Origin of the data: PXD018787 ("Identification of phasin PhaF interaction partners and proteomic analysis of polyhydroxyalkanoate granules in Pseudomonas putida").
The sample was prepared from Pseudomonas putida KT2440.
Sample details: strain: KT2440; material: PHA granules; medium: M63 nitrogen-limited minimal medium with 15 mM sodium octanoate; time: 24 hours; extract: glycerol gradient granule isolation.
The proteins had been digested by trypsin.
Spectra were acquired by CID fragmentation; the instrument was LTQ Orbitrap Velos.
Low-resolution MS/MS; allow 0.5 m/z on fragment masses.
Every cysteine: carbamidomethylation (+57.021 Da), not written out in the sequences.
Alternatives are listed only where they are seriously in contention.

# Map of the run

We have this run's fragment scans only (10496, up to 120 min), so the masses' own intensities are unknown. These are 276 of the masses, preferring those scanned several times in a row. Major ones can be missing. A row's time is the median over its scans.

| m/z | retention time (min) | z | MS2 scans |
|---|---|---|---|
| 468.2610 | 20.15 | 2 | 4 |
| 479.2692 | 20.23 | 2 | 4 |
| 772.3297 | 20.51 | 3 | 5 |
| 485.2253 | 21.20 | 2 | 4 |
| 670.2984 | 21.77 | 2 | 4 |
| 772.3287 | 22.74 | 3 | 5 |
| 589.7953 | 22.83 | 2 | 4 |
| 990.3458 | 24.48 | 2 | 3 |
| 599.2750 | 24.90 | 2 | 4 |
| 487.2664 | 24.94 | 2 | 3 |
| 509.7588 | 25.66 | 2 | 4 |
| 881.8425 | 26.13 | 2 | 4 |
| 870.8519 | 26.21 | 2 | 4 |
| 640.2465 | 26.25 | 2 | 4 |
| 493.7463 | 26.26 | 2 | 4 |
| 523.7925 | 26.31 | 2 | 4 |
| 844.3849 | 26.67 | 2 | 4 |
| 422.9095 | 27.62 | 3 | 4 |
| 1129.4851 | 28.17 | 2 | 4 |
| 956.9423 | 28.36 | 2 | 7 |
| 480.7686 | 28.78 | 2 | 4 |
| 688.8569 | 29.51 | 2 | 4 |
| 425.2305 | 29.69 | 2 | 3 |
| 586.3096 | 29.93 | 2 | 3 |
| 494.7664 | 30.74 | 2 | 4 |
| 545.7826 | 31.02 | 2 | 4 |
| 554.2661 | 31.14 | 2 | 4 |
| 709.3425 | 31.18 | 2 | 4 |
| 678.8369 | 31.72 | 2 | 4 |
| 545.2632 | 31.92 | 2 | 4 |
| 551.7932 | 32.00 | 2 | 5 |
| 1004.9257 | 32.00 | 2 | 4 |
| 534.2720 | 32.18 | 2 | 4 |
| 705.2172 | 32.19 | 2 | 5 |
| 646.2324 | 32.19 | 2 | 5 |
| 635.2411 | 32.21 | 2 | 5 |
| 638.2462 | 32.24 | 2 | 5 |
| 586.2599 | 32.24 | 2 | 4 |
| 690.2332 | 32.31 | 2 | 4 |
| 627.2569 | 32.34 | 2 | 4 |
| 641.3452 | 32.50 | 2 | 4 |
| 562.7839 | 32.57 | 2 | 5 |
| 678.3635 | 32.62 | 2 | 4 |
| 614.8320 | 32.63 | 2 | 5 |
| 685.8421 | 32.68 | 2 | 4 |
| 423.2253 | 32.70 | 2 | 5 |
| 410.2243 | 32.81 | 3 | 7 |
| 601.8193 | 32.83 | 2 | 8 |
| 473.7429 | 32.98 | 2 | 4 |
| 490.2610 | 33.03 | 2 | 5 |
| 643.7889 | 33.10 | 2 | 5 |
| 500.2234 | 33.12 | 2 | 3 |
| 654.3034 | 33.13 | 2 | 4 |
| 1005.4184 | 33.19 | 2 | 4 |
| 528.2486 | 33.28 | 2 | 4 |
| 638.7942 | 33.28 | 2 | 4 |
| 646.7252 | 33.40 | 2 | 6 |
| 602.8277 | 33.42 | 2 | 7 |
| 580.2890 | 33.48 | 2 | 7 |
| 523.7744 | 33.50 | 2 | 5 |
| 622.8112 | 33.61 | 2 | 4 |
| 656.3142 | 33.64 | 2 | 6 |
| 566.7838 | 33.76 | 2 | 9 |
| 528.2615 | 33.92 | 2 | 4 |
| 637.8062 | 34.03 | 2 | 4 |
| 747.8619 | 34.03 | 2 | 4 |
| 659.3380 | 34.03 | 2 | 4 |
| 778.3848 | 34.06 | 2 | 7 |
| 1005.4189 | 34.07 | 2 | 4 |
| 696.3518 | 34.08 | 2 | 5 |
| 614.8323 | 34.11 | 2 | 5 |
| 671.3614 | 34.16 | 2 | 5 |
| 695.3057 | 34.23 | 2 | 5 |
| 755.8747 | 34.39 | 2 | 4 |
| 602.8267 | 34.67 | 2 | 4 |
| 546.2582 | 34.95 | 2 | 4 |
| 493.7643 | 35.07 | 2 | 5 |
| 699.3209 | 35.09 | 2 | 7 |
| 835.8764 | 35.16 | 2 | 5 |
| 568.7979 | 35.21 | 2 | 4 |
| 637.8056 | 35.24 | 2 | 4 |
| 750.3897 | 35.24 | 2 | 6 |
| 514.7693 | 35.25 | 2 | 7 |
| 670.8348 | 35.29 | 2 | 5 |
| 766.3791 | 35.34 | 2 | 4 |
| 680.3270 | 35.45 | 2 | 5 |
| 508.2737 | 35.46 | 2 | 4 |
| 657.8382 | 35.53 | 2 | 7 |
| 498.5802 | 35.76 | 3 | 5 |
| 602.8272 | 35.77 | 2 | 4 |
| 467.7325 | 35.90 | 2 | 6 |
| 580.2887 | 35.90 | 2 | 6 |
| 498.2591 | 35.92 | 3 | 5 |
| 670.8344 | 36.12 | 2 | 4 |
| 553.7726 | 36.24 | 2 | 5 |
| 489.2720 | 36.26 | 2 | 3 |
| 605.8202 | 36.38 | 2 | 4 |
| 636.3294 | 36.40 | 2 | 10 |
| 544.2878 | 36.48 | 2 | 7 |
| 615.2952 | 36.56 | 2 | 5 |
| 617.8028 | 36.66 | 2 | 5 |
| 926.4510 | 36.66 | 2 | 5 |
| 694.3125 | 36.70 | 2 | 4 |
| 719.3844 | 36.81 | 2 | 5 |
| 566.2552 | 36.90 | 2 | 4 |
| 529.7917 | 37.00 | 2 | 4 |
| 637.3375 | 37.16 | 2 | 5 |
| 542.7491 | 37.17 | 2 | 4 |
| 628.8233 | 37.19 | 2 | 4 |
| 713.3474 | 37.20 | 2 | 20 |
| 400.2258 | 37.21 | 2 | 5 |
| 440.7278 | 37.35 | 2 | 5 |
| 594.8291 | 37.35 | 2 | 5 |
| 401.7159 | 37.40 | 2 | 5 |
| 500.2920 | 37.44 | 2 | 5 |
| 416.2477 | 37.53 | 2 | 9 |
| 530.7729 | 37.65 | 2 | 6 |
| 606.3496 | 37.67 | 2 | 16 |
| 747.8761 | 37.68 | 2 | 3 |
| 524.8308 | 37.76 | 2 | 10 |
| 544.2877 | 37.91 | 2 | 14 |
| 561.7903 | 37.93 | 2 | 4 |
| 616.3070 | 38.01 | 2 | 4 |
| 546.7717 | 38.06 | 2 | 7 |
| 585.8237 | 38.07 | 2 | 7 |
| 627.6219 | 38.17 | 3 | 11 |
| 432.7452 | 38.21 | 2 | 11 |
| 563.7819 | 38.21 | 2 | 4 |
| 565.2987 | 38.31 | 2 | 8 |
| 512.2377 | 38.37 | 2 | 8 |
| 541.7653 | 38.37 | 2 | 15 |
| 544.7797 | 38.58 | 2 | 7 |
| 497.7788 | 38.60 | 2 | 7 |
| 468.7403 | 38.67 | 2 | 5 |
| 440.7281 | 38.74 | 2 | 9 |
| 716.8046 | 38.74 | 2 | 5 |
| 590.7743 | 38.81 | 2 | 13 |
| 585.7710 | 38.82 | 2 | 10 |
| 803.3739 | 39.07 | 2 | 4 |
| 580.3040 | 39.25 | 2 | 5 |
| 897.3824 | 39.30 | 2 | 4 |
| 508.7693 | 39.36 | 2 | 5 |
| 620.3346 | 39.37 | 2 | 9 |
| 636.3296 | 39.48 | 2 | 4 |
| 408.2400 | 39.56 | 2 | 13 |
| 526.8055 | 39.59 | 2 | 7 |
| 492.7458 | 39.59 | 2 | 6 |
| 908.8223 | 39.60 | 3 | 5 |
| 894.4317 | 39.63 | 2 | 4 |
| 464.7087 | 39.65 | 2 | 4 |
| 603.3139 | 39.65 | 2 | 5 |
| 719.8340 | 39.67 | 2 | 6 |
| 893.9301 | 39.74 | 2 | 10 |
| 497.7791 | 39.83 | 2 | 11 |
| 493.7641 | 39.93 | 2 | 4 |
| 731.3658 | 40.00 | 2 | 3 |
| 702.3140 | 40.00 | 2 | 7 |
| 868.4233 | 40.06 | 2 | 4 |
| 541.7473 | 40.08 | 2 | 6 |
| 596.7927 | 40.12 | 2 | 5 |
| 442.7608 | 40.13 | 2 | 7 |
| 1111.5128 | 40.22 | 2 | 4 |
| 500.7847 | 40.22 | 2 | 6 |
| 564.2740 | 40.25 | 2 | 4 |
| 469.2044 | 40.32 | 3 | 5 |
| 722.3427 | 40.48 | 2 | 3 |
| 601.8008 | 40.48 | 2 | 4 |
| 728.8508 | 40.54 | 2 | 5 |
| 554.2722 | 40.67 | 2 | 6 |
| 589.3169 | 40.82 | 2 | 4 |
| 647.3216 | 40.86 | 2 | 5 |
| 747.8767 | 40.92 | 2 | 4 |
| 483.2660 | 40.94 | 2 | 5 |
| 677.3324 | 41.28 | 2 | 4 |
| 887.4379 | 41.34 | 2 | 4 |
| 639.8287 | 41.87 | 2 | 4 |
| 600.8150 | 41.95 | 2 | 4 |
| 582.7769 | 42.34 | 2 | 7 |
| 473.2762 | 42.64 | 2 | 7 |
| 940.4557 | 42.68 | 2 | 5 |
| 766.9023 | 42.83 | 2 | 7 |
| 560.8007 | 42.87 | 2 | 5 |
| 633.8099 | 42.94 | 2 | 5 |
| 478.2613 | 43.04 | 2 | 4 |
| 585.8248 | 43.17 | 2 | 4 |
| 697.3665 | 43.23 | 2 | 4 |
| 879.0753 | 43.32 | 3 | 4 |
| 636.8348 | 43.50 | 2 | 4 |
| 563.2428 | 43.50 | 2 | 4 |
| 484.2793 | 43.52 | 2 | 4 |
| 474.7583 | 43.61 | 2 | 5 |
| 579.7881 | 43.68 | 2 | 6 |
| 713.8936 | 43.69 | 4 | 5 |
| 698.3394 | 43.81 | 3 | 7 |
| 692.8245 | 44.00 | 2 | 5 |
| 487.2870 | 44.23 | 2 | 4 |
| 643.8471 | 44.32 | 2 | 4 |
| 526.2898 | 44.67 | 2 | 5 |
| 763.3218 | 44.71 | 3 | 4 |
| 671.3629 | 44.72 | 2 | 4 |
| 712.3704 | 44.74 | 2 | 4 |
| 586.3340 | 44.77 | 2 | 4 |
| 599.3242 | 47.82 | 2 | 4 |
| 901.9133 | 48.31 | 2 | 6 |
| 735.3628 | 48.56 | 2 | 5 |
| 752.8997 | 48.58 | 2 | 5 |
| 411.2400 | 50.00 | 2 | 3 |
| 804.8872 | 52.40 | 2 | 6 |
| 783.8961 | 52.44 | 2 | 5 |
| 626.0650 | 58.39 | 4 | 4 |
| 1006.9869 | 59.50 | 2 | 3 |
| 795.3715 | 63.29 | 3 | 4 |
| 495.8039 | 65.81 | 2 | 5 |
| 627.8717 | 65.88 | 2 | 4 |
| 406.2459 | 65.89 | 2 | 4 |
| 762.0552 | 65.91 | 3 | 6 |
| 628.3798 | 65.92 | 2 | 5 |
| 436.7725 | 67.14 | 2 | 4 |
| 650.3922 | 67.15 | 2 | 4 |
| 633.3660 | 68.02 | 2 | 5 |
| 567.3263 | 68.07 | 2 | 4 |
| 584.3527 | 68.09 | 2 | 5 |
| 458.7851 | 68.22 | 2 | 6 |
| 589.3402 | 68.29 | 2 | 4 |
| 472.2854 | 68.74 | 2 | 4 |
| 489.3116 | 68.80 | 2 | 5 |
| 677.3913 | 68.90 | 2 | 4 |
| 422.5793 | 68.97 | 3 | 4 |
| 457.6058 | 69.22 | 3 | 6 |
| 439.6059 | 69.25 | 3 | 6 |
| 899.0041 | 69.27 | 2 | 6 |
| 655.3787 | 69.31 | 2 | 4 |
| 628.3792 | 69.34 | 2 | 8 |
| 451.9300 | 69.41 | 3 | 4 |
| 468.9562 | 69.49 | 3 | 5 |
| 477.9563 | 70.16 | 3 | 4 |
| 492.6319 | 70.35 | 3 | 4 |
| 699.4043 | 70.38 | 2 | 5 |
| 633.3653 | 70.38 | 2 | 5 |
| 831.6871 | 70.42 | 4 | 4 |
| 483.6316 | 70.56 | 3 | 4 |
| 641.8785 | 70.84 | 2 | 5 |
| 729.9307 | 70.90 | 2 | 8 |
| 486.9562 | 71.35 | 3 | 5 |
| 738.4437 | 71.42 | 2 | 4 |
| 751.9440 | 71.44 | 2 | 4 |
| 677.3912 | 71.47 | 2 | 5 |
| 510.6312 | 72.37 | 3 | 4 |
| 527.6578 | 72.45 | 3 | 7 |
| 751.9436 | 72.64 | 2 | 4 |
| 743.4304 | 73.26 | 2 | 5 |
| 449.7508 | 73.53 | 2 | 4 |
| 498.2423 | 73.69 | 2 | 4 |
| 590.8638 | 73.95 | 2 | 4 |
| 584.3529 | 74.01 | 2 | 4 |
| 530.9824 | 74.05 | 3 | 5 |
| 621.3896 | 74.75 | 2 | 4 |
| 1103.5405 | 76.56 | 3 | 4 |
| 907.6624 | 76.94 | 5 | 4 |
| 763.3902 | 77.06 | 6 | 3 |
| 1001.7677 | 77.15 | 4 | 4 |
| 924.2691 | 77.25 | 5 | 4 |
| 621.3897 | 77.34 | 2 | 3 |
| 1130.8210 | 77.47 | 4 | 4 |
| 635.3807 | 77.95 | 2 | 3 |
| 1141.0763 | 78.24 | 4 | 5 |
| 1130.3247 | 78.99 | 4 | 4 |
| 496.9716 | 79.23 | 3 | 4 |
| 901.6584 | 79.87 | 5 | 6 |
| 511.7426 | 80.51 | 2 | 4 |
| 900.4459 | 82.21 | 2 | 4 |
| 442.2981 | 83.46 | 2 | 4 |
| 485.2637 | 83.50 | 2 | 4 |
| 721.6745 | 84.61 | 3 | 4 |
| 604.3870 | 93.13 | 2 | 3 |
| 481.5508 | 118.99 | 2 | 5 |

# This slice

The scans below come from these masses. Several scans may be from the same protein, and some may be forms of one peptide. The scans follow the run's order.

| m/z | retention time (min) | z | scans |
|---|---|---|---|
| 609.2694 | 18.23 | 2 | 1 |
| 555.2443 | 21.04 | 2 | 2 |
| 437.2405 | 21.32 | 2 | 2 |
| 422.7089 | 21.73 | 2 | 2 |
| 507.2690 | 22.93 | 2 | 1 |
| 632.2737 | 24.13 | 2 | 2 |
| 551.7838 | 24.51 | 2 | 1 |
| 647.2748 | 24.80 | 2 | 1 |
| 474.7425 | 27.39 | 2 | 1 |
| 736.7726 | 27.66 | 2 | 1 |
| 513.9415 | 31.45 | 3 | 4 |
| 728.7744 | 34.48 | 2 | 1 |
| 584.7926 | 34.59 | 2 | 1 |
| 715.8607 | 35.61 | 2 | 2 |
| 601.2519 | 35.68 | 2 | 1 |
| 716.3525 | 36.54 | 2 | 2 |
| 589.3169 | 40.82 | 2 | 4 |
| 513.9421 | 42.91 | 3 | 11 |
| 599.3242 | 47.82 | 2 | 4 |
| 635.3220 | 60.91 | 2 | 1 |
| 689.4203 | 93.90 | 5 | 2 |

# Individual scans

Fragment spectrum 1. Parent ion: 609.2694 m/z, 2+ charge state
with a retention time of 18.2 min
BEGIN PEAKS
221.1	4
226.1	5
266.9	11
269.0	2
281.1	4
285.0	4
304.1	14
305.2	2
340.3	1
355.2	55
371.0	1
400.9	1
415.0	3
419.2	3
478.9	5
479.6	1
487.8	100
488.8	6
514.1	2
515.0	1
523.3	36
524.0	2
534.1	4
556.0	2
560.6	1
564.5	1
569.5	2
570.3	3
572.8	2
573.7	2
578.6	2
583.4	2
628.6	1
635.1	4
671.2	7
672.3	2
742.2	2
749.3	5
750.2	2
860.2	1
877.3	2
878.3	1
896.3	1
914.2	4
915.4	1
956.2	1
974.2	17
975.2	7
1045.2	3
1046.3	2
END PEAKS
Peaks accounted for:
y8^2: 487.8
y9^2: 523.3
y8: 974.2
y2: 304.1
y8 isotope: 975.2
y6: 749.3
b3-H2O: 226.1
y4: 534.1
b9: 914.2
y5: 635.1
y9: 1045.2
y3: 419.2
y7: 877.3
y10^2: 573.7
y6 isotope: 750.2
y9 isotope: 1046.3
b9 isotope: 915.4
y7 isotope: 878.3
ID: ATAPQNTDDER - confident

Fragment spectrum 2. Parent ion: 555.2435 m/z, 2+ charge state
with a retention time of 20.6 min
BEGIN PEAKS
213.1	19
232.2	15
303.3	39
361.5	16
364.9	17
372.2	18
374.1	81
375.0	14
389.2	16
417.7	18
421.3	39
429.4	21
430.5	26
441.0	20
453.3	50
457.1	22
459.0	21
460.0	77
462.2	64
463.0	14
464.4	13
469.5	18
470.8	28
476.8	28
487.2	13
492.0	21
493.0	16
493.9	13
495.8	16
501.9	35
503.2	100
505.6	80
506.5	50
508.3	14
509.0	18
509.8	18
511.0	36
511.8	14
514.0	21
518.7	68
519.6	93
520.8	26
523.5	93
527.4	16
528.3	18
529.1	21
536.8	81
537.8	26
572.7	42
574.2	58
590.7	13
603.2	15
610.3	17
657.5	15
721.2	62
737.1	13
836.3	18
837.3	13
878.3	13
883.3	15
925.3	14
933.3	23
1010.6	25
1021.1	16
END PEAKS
Peaks accounted for:
y5: 503.2
y4: 374.1
y10^2: 505.6
y9^2: 462.2
y7: 721.2
y6: 574.2
y3: 303.3
y8: 836.3
b4: 389.2
y2: 232.2
y4 isotope: 375.0
b9: 878.3
ID: VSSDM(ox)AEAAGR - confident

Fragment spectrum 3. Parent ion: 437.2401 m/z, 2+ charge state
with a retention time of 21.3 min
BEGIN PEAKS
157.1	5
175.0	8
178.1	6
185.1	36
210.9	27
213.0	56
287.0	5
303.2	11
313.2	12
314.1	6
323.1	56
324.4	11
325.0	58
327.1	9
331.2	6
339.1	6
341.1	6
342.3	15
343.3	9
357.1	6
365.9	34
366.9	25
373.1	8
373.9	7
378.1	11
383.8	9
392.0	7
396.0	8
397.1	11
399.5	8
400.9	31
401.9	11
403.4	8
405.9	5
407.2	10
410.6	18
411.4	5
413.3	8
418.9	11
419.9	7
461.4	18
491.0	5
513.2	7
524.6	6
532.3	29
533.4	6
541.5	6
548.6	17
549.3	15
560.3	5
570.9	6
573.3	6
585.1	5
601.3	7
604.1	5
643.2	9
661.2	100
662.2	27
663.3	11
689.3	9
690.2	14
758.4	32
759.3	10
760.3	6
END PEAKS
Peaks accounted for:
y6: 661.2
b2: 213.0
a2: 185.1
y5: 532.3
y6 isotope: 662.2
y4: 461.4
b3: 342.3
y2: 303.2
y6-H2O: 643.2
y1: 175.0
b4: 413.3
y5 isotope: 533.4
y6^2: 331.2
y1-H2O: 157.1
ID: LVEAGTQR - confident

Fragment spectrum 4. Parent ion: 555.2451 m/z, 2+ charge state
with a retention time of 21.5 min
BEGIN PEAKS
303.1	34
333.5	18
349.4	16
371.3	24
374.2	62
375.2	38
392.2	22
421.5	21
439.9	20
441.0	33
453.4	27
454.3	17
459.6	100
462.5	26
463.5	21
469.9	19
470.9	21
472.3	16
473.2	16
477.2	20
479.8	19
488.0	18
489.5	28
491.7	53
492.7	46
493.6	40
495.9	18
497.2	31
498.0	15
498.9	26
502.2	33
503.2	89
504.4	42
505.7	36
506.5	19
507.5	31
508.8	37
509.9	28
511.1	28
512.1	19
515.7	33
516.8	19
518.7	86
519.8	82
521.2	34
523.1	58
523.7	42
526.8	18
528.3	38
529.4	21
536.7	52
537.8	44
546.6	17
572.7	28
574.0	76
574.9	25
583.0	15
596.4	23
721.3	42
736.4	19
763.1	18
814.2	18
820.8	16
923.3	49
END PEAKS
The same precursor as scan 2. Recurring here: that scan's y3, y4, y5, y7 and y10^2.
Peaks accounted for:
y5: 503.2
y4: 374.2
y9: 923.3
y7: 721.3
y10^2: 505.7
y3: 303.1
ID: VSSDM(ox)AEAAGR - confident

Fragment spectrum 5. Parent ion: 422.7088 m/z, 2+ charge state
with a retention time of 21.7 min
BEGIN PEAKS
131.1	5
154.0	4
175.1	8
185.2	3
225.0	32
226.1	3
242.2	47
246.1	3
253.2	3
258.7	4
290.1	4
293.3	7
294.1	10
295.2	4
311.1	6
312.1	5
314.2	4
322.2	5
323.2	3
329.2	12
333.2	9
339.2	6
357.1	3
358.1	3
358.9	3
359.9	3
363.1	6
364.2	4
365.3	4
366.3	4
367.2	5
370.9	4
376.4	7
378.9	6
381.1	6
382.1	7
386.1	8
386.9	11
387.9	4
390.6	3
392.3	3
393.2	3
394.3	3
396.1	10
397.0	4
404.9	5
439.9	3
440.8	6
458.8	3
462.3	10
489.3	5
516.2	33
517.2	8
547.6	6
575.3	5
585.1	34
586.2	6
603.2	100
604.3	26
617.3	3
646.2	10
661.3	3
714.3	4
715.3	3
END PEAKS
Peaks accounted for:
y5: 603.2
b2: 242.2
y4: 516.2
b2-NH3: 225.0
y5 isotope: 604.3
b3: 329.2
y4 isotope: 517.2
y1: 175.1
b3-H2O: 311.1
y2: 290.1
y6-NH3: 714.3
ID: LQSPEDR - confident

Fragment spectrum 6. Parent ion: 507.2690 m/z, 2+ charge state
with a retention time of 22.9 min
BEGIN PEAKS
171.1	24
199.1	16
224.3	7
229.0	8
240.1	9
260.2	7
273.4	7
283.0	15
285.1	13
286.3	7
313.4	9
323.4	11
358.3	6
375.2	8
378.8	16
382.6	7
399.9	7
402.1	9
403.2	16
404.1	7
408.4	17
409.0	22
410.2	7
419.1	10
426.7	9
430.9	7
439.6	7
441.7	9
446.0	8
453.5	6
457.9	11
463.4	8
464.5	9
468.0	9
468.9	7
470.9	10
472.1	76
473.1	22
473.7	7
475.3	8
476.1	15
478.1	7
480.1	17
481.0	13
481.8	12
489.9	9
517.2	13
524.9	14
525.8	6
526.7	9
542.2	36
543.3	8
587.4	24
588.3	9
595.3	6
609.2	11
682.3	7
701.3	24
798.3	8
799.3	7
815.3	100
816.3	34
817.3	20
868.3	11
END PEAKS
Peaks accounted for:
y7: 815.3
y4: 472.1
b5: 542.2
y7 isotope: 816.3
y6: 701.3
a2: 171.1
y5: 587.4
y4 isotope: 473.1
y7^2: 408.4
b2: 199.1
a3 or y5-H2O^2: 285.1
y5 isotope: 588.3
y7-NH3: 798.3
b5 isotope: 543.3
y3: 375.2
ID: VVNNDPTVR - confident

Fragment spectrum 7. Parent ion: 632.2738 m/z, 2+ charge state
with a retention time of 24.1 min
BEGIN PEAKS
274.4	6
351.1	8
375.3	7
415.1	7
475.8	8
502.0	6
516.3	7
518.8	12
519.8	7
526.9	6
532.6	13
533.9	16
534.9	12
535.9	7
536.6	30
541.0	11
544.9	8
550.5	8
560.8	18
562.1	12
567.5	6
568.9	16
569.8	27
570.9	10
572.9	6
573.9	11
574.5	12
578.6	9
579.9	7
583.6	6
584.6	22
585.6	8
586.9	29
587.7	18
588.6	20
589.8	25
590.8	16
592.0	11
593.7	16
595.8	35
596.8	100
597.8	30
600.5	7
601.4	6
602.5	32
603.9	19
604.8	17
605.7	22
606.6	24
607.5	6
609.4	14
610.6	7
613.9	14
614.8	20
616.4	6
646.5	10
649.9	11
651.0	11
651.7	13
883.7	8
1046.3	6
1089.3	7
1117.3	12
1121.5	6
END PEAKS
Peaks accounted for: none made
ID: no confident match

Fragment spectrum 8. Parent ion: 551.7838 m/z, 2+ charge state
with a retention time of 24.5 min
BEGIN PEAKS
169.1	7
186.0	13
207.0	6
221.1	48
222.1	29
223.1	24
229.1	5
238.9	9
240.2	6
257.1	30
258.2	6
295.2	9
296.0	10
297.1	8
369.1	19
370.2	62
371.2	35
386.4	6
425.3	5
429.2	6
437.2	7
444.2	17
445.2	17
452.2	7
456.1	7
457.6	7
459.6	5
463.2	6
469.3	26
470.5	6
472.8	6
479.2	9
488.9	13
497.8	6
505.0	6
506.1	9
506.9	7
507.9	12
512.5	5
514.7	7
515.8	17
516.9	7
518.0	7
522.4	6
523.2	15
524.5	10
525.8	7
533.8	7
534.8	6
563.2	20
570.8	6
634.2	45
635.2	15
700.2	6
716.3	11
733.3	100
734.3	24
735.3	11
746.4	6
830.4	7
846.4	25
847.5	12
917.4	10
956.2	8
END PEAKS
Peaks accounted for:
y6: 733.3
b4: 370.2
y5: 634.2
b3 or y2-H2O: 257.1
b5: 469.3
y7: 846.4
y6 isotope: 734.3
y4: 563.2
b6-NH3: 523.2
y5 isotope: 635.2
b2: 186.0
y7 isotope: 847.5
y6-NH3: 716.3
y8: 917.4
b5-NH3: 452.2
b2-NH3: 169.1
b7: 700.2
b6-H2O: 522.4
a3: 229.1
ID: NAAIVACQQK - confident

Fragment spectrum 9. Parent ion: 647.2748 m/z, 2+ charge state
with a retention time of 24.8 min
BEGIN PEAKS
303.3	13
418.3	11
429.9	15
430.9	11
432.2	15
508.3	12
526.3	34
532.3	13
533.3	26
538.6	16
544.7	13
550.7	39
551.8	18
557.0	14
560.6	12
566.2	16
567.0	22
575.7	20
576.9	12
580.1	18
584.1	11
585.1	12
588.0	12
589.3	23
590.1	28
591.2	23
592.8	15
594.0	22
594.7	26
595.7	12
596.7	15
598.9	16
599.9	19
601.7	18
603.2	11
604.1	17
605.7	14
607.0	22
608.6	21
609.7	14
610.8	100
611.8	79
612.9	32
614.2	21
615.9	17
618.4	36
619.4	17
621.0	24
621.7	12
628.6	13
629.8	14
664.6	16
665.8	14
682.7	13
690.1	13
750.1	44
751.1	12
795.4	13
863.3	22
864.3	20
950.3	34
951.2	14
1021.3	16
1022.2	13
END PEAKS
Peaks accounted for:
y6: 750.1
b6-H2O: 526.3
y8: 950.3
y5: 590.1
y4: 533.3
y7: 863.3
y9: 1021.3
y8 isotope: 951.2
y9 isotope: 1022.2
y6 isotope: 751.1
y3: 418.3
ID: SGQASLCGDDQR - confident

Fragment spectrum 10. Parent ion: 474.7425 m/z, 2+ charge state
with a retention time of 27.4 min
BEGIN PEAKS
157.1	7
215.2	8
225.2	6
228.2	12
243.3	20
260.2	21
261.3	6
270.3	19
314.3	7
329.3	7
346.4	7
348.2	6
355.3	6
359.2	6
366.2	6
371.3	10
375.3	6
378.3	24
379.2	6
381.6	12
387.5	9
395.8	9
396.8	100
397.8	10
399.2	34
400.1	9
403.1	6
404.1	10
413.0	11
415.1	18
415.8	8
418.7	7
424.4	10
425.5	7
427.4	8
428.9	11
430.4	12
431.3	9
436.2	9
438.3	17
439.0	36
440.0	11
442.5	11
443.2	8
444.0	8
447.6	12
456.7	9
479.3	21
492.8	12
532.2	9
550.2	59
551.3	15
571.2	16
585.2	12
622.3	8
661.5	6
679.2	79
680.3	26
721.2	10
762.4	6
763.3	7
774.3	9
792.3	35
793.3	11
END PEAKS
Peaks accounted for:
y7^2: 396.8
y6: 679.2
y5: 550.2
y7: 792.3
b4: 399.2
y6 isotope: 680.3
y3: 378.3
y4: 479.3
b3: 270.3
b6: 571.2
y5 isotope: 551.3
y7 isotope: 793.3
y5-H2O: 532.2
y7-H2O or a8: 774.3
b4 isotope: 400.1
b2: 157.1
y3 isotope: 379.2
ID: GVIEATCAK - confident

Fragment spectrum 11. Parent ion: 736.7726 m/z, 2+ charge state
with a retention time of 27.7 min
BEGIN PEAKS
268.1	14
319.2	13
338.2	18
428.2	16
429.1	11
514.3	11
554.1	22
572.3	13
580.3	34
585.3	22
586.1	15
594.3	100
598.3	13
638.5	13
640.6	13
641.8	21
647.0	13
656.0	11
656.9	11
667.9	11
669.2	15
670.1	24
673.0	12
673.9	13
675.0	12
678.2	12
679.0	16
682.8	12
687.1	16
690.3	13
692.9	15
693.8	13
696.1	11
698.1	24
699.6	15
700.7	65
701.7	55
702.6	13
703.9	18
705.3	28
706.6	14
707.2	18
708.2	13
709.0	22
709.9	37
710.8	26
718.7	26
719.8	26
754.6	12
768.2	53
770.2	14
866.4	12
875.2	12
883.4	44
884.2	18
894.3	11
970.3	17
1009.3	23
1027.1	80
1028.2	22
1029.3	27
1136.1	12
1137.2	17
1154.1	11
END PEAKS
Peaks accounted for:
y11^2: 594.3
y7: 768.2
y8: 883.4
y5: 580.3
b7: 705.3
y8 isotope: 884.2
y9: 970.3
b4-H2O: 428.2
b3-H2O: 268.1
y3: 319.2
b6-H2O: 572.3
y8-NH3: 866.4
b9-H2O: 875.2
y10^2: 514.3
ID: EGVCGSDGMNM(ox)N(deam)GK - probable

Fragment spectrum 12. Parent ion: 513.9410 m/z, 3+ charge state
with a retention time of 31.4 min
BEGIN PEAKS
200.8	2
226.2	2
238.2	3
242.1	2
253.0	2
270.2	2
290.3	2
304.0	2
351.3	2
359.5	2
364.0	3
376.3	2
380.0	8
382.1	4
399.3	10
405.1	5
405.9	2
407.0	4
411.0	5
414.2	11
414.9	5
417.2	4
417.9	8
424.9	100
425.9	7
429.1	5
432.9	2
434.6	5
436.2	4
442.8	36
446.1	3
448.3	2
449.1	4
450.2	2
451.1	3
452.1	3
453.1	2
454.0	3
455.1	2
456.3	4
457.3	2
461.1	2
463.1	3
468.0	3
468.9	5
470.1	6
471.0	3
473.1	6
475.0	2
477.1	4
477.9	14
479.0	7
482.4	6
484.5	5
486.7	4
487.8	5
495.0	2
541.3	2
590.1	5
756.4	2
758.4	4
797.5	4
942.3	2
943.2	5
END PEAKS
Peaks accounted for:
y3 or b4: 424.9
y10-NH3^3 or y10-H2O^3: 399.3
ID: QAKPGEFRSNLHR - possible

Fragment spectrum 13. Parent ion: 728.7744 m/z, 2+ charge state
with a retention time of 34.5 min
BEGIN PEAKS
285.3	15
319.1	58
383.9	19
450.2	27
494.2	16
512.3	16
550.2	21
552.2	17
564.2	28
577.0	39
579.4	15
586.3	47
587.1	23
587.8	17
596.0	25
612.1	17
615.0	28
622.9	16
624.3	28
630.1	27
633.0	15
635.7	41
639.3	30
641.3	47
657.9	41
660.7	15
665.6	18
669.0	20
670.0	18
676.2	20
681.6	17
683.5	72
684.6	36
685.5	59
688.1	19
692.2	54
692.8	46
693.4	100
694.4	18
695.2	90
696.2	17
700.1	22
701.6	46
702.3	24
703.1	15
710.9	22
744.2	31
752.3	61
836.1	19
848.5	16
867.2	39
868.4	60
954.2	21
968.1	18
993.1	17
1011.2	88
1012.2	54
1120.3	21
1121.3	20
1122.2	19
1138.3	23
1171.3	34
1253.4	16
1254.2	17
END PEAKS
Against scan 11, the neutral mass is about 16.00 Da lighter. Shared peaks include scan 11's y3. Shifted by that mass, divided by the ion's charge: that scan's y5 to 564.2, y7 to 752.3, y8 to 867.2, y9 to 954.2, y11^2 to 586.3.
Peaks accounted for:
y6: 695.2
y10: 1011.2
y7: 752.3
y3: 319.1
y10 isotope: 1012.2
y11^2: 586.3
y12^2: 635.7
y8: 867.2
y11: 1171.3
b8-H2O: 744.2
y5: 564.2
y4: 450.2
b11: 1138.3
y9: 954.2
b11-H2O: 1120.3
y6 isotope: 696.2
b12: 1253.4
ID: EGVCGSDGMNMN(deam)GK - confident

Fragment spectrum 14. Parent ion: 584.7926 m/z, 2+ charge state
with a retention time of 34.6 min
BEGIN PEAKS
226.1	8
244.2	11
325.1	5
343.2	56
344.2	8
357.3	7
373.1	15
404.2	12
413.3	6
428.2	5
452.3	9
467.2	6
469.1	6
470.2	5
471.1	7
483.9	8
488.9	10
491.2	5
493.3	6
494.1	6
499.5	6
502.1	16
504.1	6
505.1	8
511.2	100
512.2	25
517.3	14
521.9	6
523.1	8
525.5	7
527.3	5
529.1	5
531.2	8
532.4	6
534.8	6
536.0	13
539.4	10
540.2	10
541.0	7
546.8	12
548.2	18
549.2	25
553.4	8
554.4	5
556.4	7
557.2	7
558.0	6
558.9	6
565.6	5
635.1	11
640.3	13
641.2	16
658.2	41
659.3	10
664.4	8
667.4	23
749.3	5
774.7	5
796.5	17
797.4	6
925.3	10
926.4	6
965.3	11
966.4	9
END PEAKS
Peaks accounted for:
y5: 511.2
b6: 658.2
y5 isotope: 512.2
y7: 667.4
y8: 796.5
b4: 502.1
b6-NH3: 641.2
b3: 373.1
b6-H2O: 640.3
b2: 244.2
b9: 965.3
b6 isotope: 659.3
y9: 925.3
b2-H2O: 226.1
y5-H2O: 493.3
y9 isotope: 926.4
y8 isotope: 797.4
ID: NEEEGVPPIGK - confident

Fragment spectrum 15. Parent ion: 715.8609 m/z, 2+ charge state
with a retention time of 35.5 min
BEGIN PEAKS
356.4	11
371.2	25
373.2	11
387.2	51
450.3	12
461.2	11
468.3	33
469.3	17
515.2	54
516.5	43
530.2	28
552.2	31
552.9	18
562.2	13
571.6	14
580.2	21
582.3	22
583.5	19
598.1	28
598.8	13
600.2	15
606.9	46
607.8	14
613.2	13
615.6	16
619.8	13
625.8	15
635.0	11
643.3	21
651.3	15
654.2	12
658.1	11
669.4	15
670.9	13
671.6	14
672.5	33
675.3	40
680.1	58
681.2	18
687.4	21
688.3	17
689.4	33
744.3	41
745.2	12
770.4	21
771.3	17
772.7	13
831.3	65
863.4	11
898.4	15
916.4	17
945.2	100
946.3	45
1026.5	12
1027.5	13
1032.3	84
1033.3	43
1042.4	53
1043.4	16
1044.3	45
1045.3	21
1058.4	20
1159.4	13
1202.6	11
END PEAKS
Peaks accounted for:
y8: 945.2
y7: 831.3
y4: 515.2
y3: 387.2
y8 isotope: 946.3
y6: 744.3
b5-H2O: 468.3
y12^2: 672.5
b6-H2O: 582.3
y10^2: 580.2
b7: 687.4
b8-H2O: 770.4
y5: 643.3
y9: 1058.4
b9: 916.4
b9-H2O: 898.4
b7-H2O: 669.4
b6: 600.2
y10: 1159.4
b10-NH3: 1027.5
b10-H2O: 1026.5
y6 isotope: 745.2
b4: 373.2
ID: SLATLNSTQQPDR - confident

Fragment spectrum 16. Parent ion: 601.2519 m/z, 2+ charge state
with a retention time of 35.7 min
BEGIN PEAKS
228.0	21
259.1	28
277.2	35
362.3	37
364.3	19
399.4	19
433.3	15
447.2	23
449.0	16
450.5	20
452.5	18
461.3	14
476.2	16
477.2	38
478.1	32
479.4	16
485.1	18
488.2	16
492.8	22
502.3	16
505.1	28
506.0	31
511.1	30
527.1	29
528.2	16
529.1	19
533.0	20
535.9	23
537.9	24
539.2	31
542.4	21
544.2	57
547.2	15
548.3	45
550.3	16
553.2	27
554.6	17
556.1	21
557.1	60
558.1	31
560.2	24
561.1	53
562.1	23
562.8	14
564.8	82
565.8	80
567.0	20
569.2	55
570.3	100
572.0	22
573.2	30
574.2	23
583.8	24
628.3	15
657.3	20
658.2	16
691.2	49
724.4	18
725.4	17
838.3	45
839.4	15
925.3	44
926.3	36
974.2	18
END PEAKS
Peaks accounted for:
y7: 691.2
y8: 838.3
y9: 925.3
y5: 477.2
y4: 362.3
b2: 277.2
b4: 511.1
b2-H2O: 259.1
y8 isotope: 839.4
ID: M(ox)ESFDVDTGGK - confident

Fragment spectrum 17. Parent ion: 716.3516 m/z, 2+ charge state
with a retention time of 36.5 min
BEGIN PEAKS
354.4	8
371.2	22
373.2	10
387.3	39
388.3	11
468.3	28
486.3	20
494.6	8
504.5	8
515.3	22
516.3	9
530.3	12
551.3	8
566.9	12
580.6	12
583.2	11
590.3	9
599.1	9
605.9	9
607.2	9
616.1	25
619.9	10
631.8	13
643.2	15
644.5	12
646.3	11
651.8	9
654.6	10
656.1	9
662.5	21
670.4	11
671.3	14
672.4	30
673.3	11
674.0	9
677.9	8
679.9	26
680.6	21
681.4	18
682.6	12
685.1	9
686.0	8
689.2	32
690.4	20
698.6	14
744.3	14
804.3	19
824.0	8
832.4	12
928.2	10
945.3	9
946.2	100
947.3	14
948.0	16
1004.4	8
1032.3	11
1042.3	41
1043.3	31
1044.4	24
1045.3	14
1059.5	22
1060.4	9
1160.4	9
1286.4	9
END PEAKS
Peaks accounted for:
y8: 946.2
y3: 387.3
b5-H2O: 468.3
y9: 1059.5
y4: 515.3
b5: 486.3
y5: 643.2
b7-NH3: 671.3
y8 isotope: 947.3
y6: 744.3
y9^2: 530.3
y3 isotope: 388.3
b6-H2O: 583.2
b4: 373.2
y4 isotope: 516.3
y10: 1160.4
y9 isotope: 1060.4
ID: SLATLN(deam)STQQPDR - possible; SLATLNSTQ(deam)QPDR - unlikely; SLATLNSTQQ(deam)PDR - unlikely

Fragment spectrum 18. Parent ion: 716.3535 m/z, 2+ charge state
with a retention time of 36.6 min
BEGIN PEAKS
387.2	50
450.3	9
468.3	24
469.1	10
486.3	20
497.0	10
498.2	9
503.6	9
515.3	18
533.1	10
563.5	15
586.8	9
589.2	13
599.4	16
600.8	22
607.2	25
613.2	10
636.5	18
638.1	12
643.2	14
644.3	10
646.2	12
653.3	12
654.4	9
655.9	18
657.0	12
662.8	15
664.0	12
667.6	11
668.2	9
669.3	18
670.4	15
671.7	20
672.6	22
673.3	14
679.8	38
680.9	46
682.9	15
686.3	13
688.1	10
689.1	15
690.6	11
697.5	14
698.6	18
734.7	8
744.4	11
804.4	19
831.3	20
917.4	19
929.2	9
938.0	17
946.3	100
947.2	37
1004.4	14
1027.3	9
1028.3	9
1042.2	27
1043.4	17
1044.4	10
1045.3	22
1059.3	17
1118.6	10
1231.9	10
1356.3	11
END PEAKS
Relative to scan 15, this peptide measures about 0.99 Da heavier. The peaks in common include scan 15's y3, y4, y5, y6 and y7.
Peaks accounted for:
y8: 946.3
y3: 387.2
y8 isotope: 947.2
b5-H2O: 468.3
b10: 1045.3
y7: 831.3
b5: 486.3
b9: 917.4
y4: 515.3
y9: 1059.3
y5: 643.2
y6: 744.4
b5-H2O isotope: 469.1
ID: SLATLN(deam)STQQPDR - confident

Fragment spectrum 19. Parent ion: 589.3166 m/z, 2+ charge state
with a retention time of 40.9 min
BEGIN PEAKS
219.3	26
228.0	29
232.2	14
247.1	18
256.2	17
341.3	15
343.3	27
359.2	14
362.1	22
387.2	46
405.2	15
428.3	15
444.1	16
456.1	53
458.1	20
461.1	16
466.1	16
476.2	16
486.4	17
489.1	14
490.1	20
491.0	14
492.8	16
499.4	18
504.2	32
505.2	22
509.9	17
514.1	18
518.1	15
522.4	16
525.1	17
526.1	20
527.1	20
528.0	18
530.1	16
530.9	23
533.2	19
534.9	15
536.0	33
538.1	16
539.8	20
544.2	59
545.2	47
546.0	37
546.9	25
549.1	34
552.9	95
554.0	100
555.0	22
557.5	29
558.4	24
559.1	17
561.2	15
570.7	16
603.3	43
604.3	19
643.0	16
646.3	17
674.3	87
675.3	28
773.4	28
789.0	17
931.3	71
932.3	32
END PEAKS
Peaks accounted for:
y7: 674.3
y10: 931.3
y8^2 or b4-H2O: 387.2
y6: 603.3
b5: 504.2
y10 isotope: 932.3
y7 isotope: 675.3
y8: 773.4
y6 isotope: 604.3
b2: 247.1
a5: 476.2
b4: 405.2
y5: 489.1
y2: 232.2
ID: FVSAVANSGIGR - confident

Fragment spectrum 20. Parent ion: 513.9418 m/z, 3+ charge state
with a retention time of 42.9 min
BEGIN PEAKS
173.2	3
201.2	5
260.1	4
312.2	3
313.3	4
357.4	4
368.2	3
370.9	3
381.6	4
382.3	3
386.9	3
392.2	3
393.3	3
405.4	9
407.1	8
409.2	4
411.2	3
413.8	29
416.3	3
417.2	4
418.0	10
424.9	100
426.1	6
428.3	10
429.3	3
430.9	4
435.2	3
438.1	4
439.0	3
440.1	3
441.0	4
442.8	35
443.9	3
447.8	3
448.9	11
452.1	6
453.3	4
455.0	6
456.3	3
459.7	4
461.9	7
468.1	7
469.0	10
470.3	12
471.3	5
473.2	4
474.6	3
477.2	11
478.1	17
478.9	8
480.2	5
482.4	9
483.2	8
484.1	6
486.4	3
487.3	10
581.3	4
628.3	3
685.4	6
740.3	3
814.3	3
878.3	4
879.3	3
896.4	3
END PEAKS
Peaks accounted for:
y3 or b4: 424.9
b8-NH3^2 or b8-H2O^2: 448.9
ID: QAKPGEFRSNLHR - possible

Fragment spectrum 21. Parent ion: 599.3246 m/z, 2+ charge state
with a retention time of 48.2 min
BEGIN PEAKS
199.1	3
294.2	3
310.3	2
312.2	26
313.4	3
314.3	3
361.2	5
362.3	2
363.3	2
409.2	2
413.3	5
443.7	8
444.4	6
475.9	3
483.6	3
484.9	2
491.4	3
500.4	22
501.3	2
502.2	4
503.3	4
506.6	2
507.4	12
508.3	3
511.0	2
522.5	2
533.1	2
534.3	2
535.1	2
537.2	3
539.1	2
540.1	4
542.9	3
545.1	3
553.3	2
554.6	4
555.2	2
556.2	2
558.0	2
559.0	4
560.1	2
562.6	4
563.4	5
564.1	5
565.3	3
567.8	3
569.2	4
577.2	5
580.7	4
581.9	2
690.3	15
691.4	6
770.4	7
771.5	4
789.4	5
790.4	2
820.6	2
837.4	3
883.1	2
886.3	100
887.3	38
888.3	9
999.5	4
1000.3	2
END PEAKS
Peaks accounted for:
y8: 886.3
y8 isotope: 887.3
b3: 312.2
y9^2: 500.4
y6: 690.3
y8^2: 443.7
y6 isotope: 691.4
y5: 577.2
y3: 361.2
y7: 789.4
y9: 999.5
b8: 837.4
b2: 199.1
b3-H2O: 294.2
b4: 409.2
y7 isotope: 790.4
y3 isotope: 362.3
y9 isotope: 1000.3
ID: TPIPVLTDADR - probable

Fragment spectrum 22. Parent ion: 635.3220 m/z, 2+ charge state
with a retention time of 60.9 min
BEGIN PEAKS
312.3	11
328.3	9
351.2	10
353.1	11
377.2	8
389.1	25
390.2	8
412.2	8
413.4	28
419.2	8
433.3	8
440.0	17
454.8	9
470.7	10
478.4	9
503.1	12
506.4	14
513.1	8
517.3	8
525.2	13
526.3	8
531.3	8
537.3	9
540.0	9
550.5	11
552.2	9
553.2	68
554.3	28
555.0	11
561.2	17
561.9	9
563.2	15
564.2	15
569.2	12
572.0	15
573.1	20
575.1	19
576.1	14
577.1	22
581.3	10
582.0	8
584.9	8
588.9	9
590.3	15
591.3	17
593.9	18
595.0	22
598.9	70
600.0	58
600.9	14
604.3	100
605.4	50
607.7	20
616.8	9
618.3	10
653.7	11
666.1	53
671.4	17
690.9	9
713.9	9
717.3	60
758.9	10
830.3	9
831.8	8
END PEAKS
Peaks accounted for:
y5: 604.3
b5: 553.2
y6: 717.3
b6: 666.1
y5 isotope: 605.4
b5 isotope: 554.3
y3: 389.1
b4: 440.0
y3 isotope: 390.2
y4: 517.3
a4: 412.2
ID: (pyro)-QVNDIISQVDR - confident

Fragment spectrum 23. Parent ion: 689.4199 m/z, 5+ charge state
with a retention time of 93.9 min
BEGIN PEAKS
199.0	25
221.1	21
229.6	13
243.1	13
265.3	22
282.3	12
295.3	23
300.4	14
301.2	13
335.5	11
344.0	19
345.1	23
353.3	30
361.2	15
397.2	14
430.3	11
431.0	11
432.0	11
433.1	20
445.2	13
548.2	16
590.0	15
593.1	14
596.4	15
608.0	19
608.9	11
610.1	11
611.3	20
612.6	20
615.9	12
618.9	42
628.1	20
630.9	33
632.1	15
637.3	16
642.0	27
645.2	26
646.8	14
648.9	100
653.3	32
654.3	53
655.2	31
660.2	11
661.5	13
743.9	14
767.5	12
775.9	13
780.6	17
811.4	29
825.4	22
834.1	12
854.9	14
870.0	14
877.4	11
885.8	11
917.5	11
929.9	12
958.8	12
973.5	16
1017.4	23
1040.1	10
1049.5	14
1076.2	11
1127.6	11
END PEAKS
Peaks accounted for: none made
ID: no reliable match

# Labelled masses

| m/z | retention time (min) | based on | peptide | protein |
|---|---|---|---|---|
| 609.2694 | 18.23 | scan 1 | ATAPQNTDDER | Aspartyl/asparaginy/proline hydroxylase domain-containing protein (Q88E96) |
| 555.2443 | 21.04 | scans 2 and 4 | VSSDM(ox)AEAAGR | Methyl-accepting chemotaxis transducer (Q88QB0) |
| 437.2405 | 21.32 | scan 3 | LVEAGTQR | rimK |
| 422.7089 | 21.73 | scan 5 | LQSPEDR | sdhB |
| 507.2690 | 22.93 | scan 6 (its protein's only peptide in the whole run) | VVNNDPTVR | glgP (rests on one peptide) |
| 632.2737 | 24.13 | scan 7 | no label | - |
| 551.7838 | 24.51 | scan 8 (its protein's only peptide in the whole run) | NAAIVACQQK | rpoD (rests on one peptide) |
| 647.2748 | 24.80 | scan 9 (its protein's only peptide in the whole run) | SGQASLCGDDQR | Translocation and assembly module TamB C-terminal domain-containing protein (Q88IV6) (rests on one peptide) |
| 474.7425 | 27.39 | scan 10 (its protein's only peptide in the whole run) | GVIEATCAK | hyuC (rests on one peptide) |
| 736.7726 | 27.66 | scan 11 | EGVCGSDGMNM(ox)N(deam)GK | sdhB |
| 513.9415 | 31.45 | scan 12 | QAKPGEFRSNLHR (only a guess) | rimK, if the peptide is right |
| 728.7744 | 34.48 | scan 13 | EGVCGSDGMNMN(deam)GK | sdhB |
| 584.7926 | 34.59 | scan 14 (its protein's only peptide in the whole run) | NEEEGVPPIGK | fdoI (rests on one peptide) |
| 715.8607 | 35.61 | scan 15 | SLATLNSTQQPDR | Uroporphyrin-III C-methyltransferase (Q88RE3) |
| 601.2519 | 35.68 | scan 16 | M(ox)ESFDVDTGGK | sdhB |
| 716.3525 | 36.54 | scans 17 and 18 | SLATLN(deam)STQQPDR | Uroporphyrin-III C-methyltransferase (Q88RE3) |
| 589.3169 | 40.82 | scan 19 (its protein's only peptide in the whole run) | FVSAVANSGIGR | nuoL (rests on one peptide) |
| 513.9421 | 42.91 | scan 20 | QAKPGEFRSNLHR (only a guess) | rimK, if the peptide is right |
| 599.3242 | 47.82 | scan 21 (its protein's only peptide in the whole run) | TPIPVLTDADR | copB-II (rests on one peptide) |
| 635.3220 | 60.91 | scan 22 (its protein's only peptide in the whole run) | (pyro)-QVNDIISQVDR | histidine kinase (Q88HD9) (rests on one peptide) |
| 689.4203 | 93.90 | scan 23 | no label | - |

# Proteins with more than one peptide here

- Scans 5, 11, 13 and 16: 3 peptides of Succinate dehydrogenase iron-sulfur subunit (sdhB, Q88FA8). These scans cover residues 19-29, 55-68 and 130-136 of its 234 residues.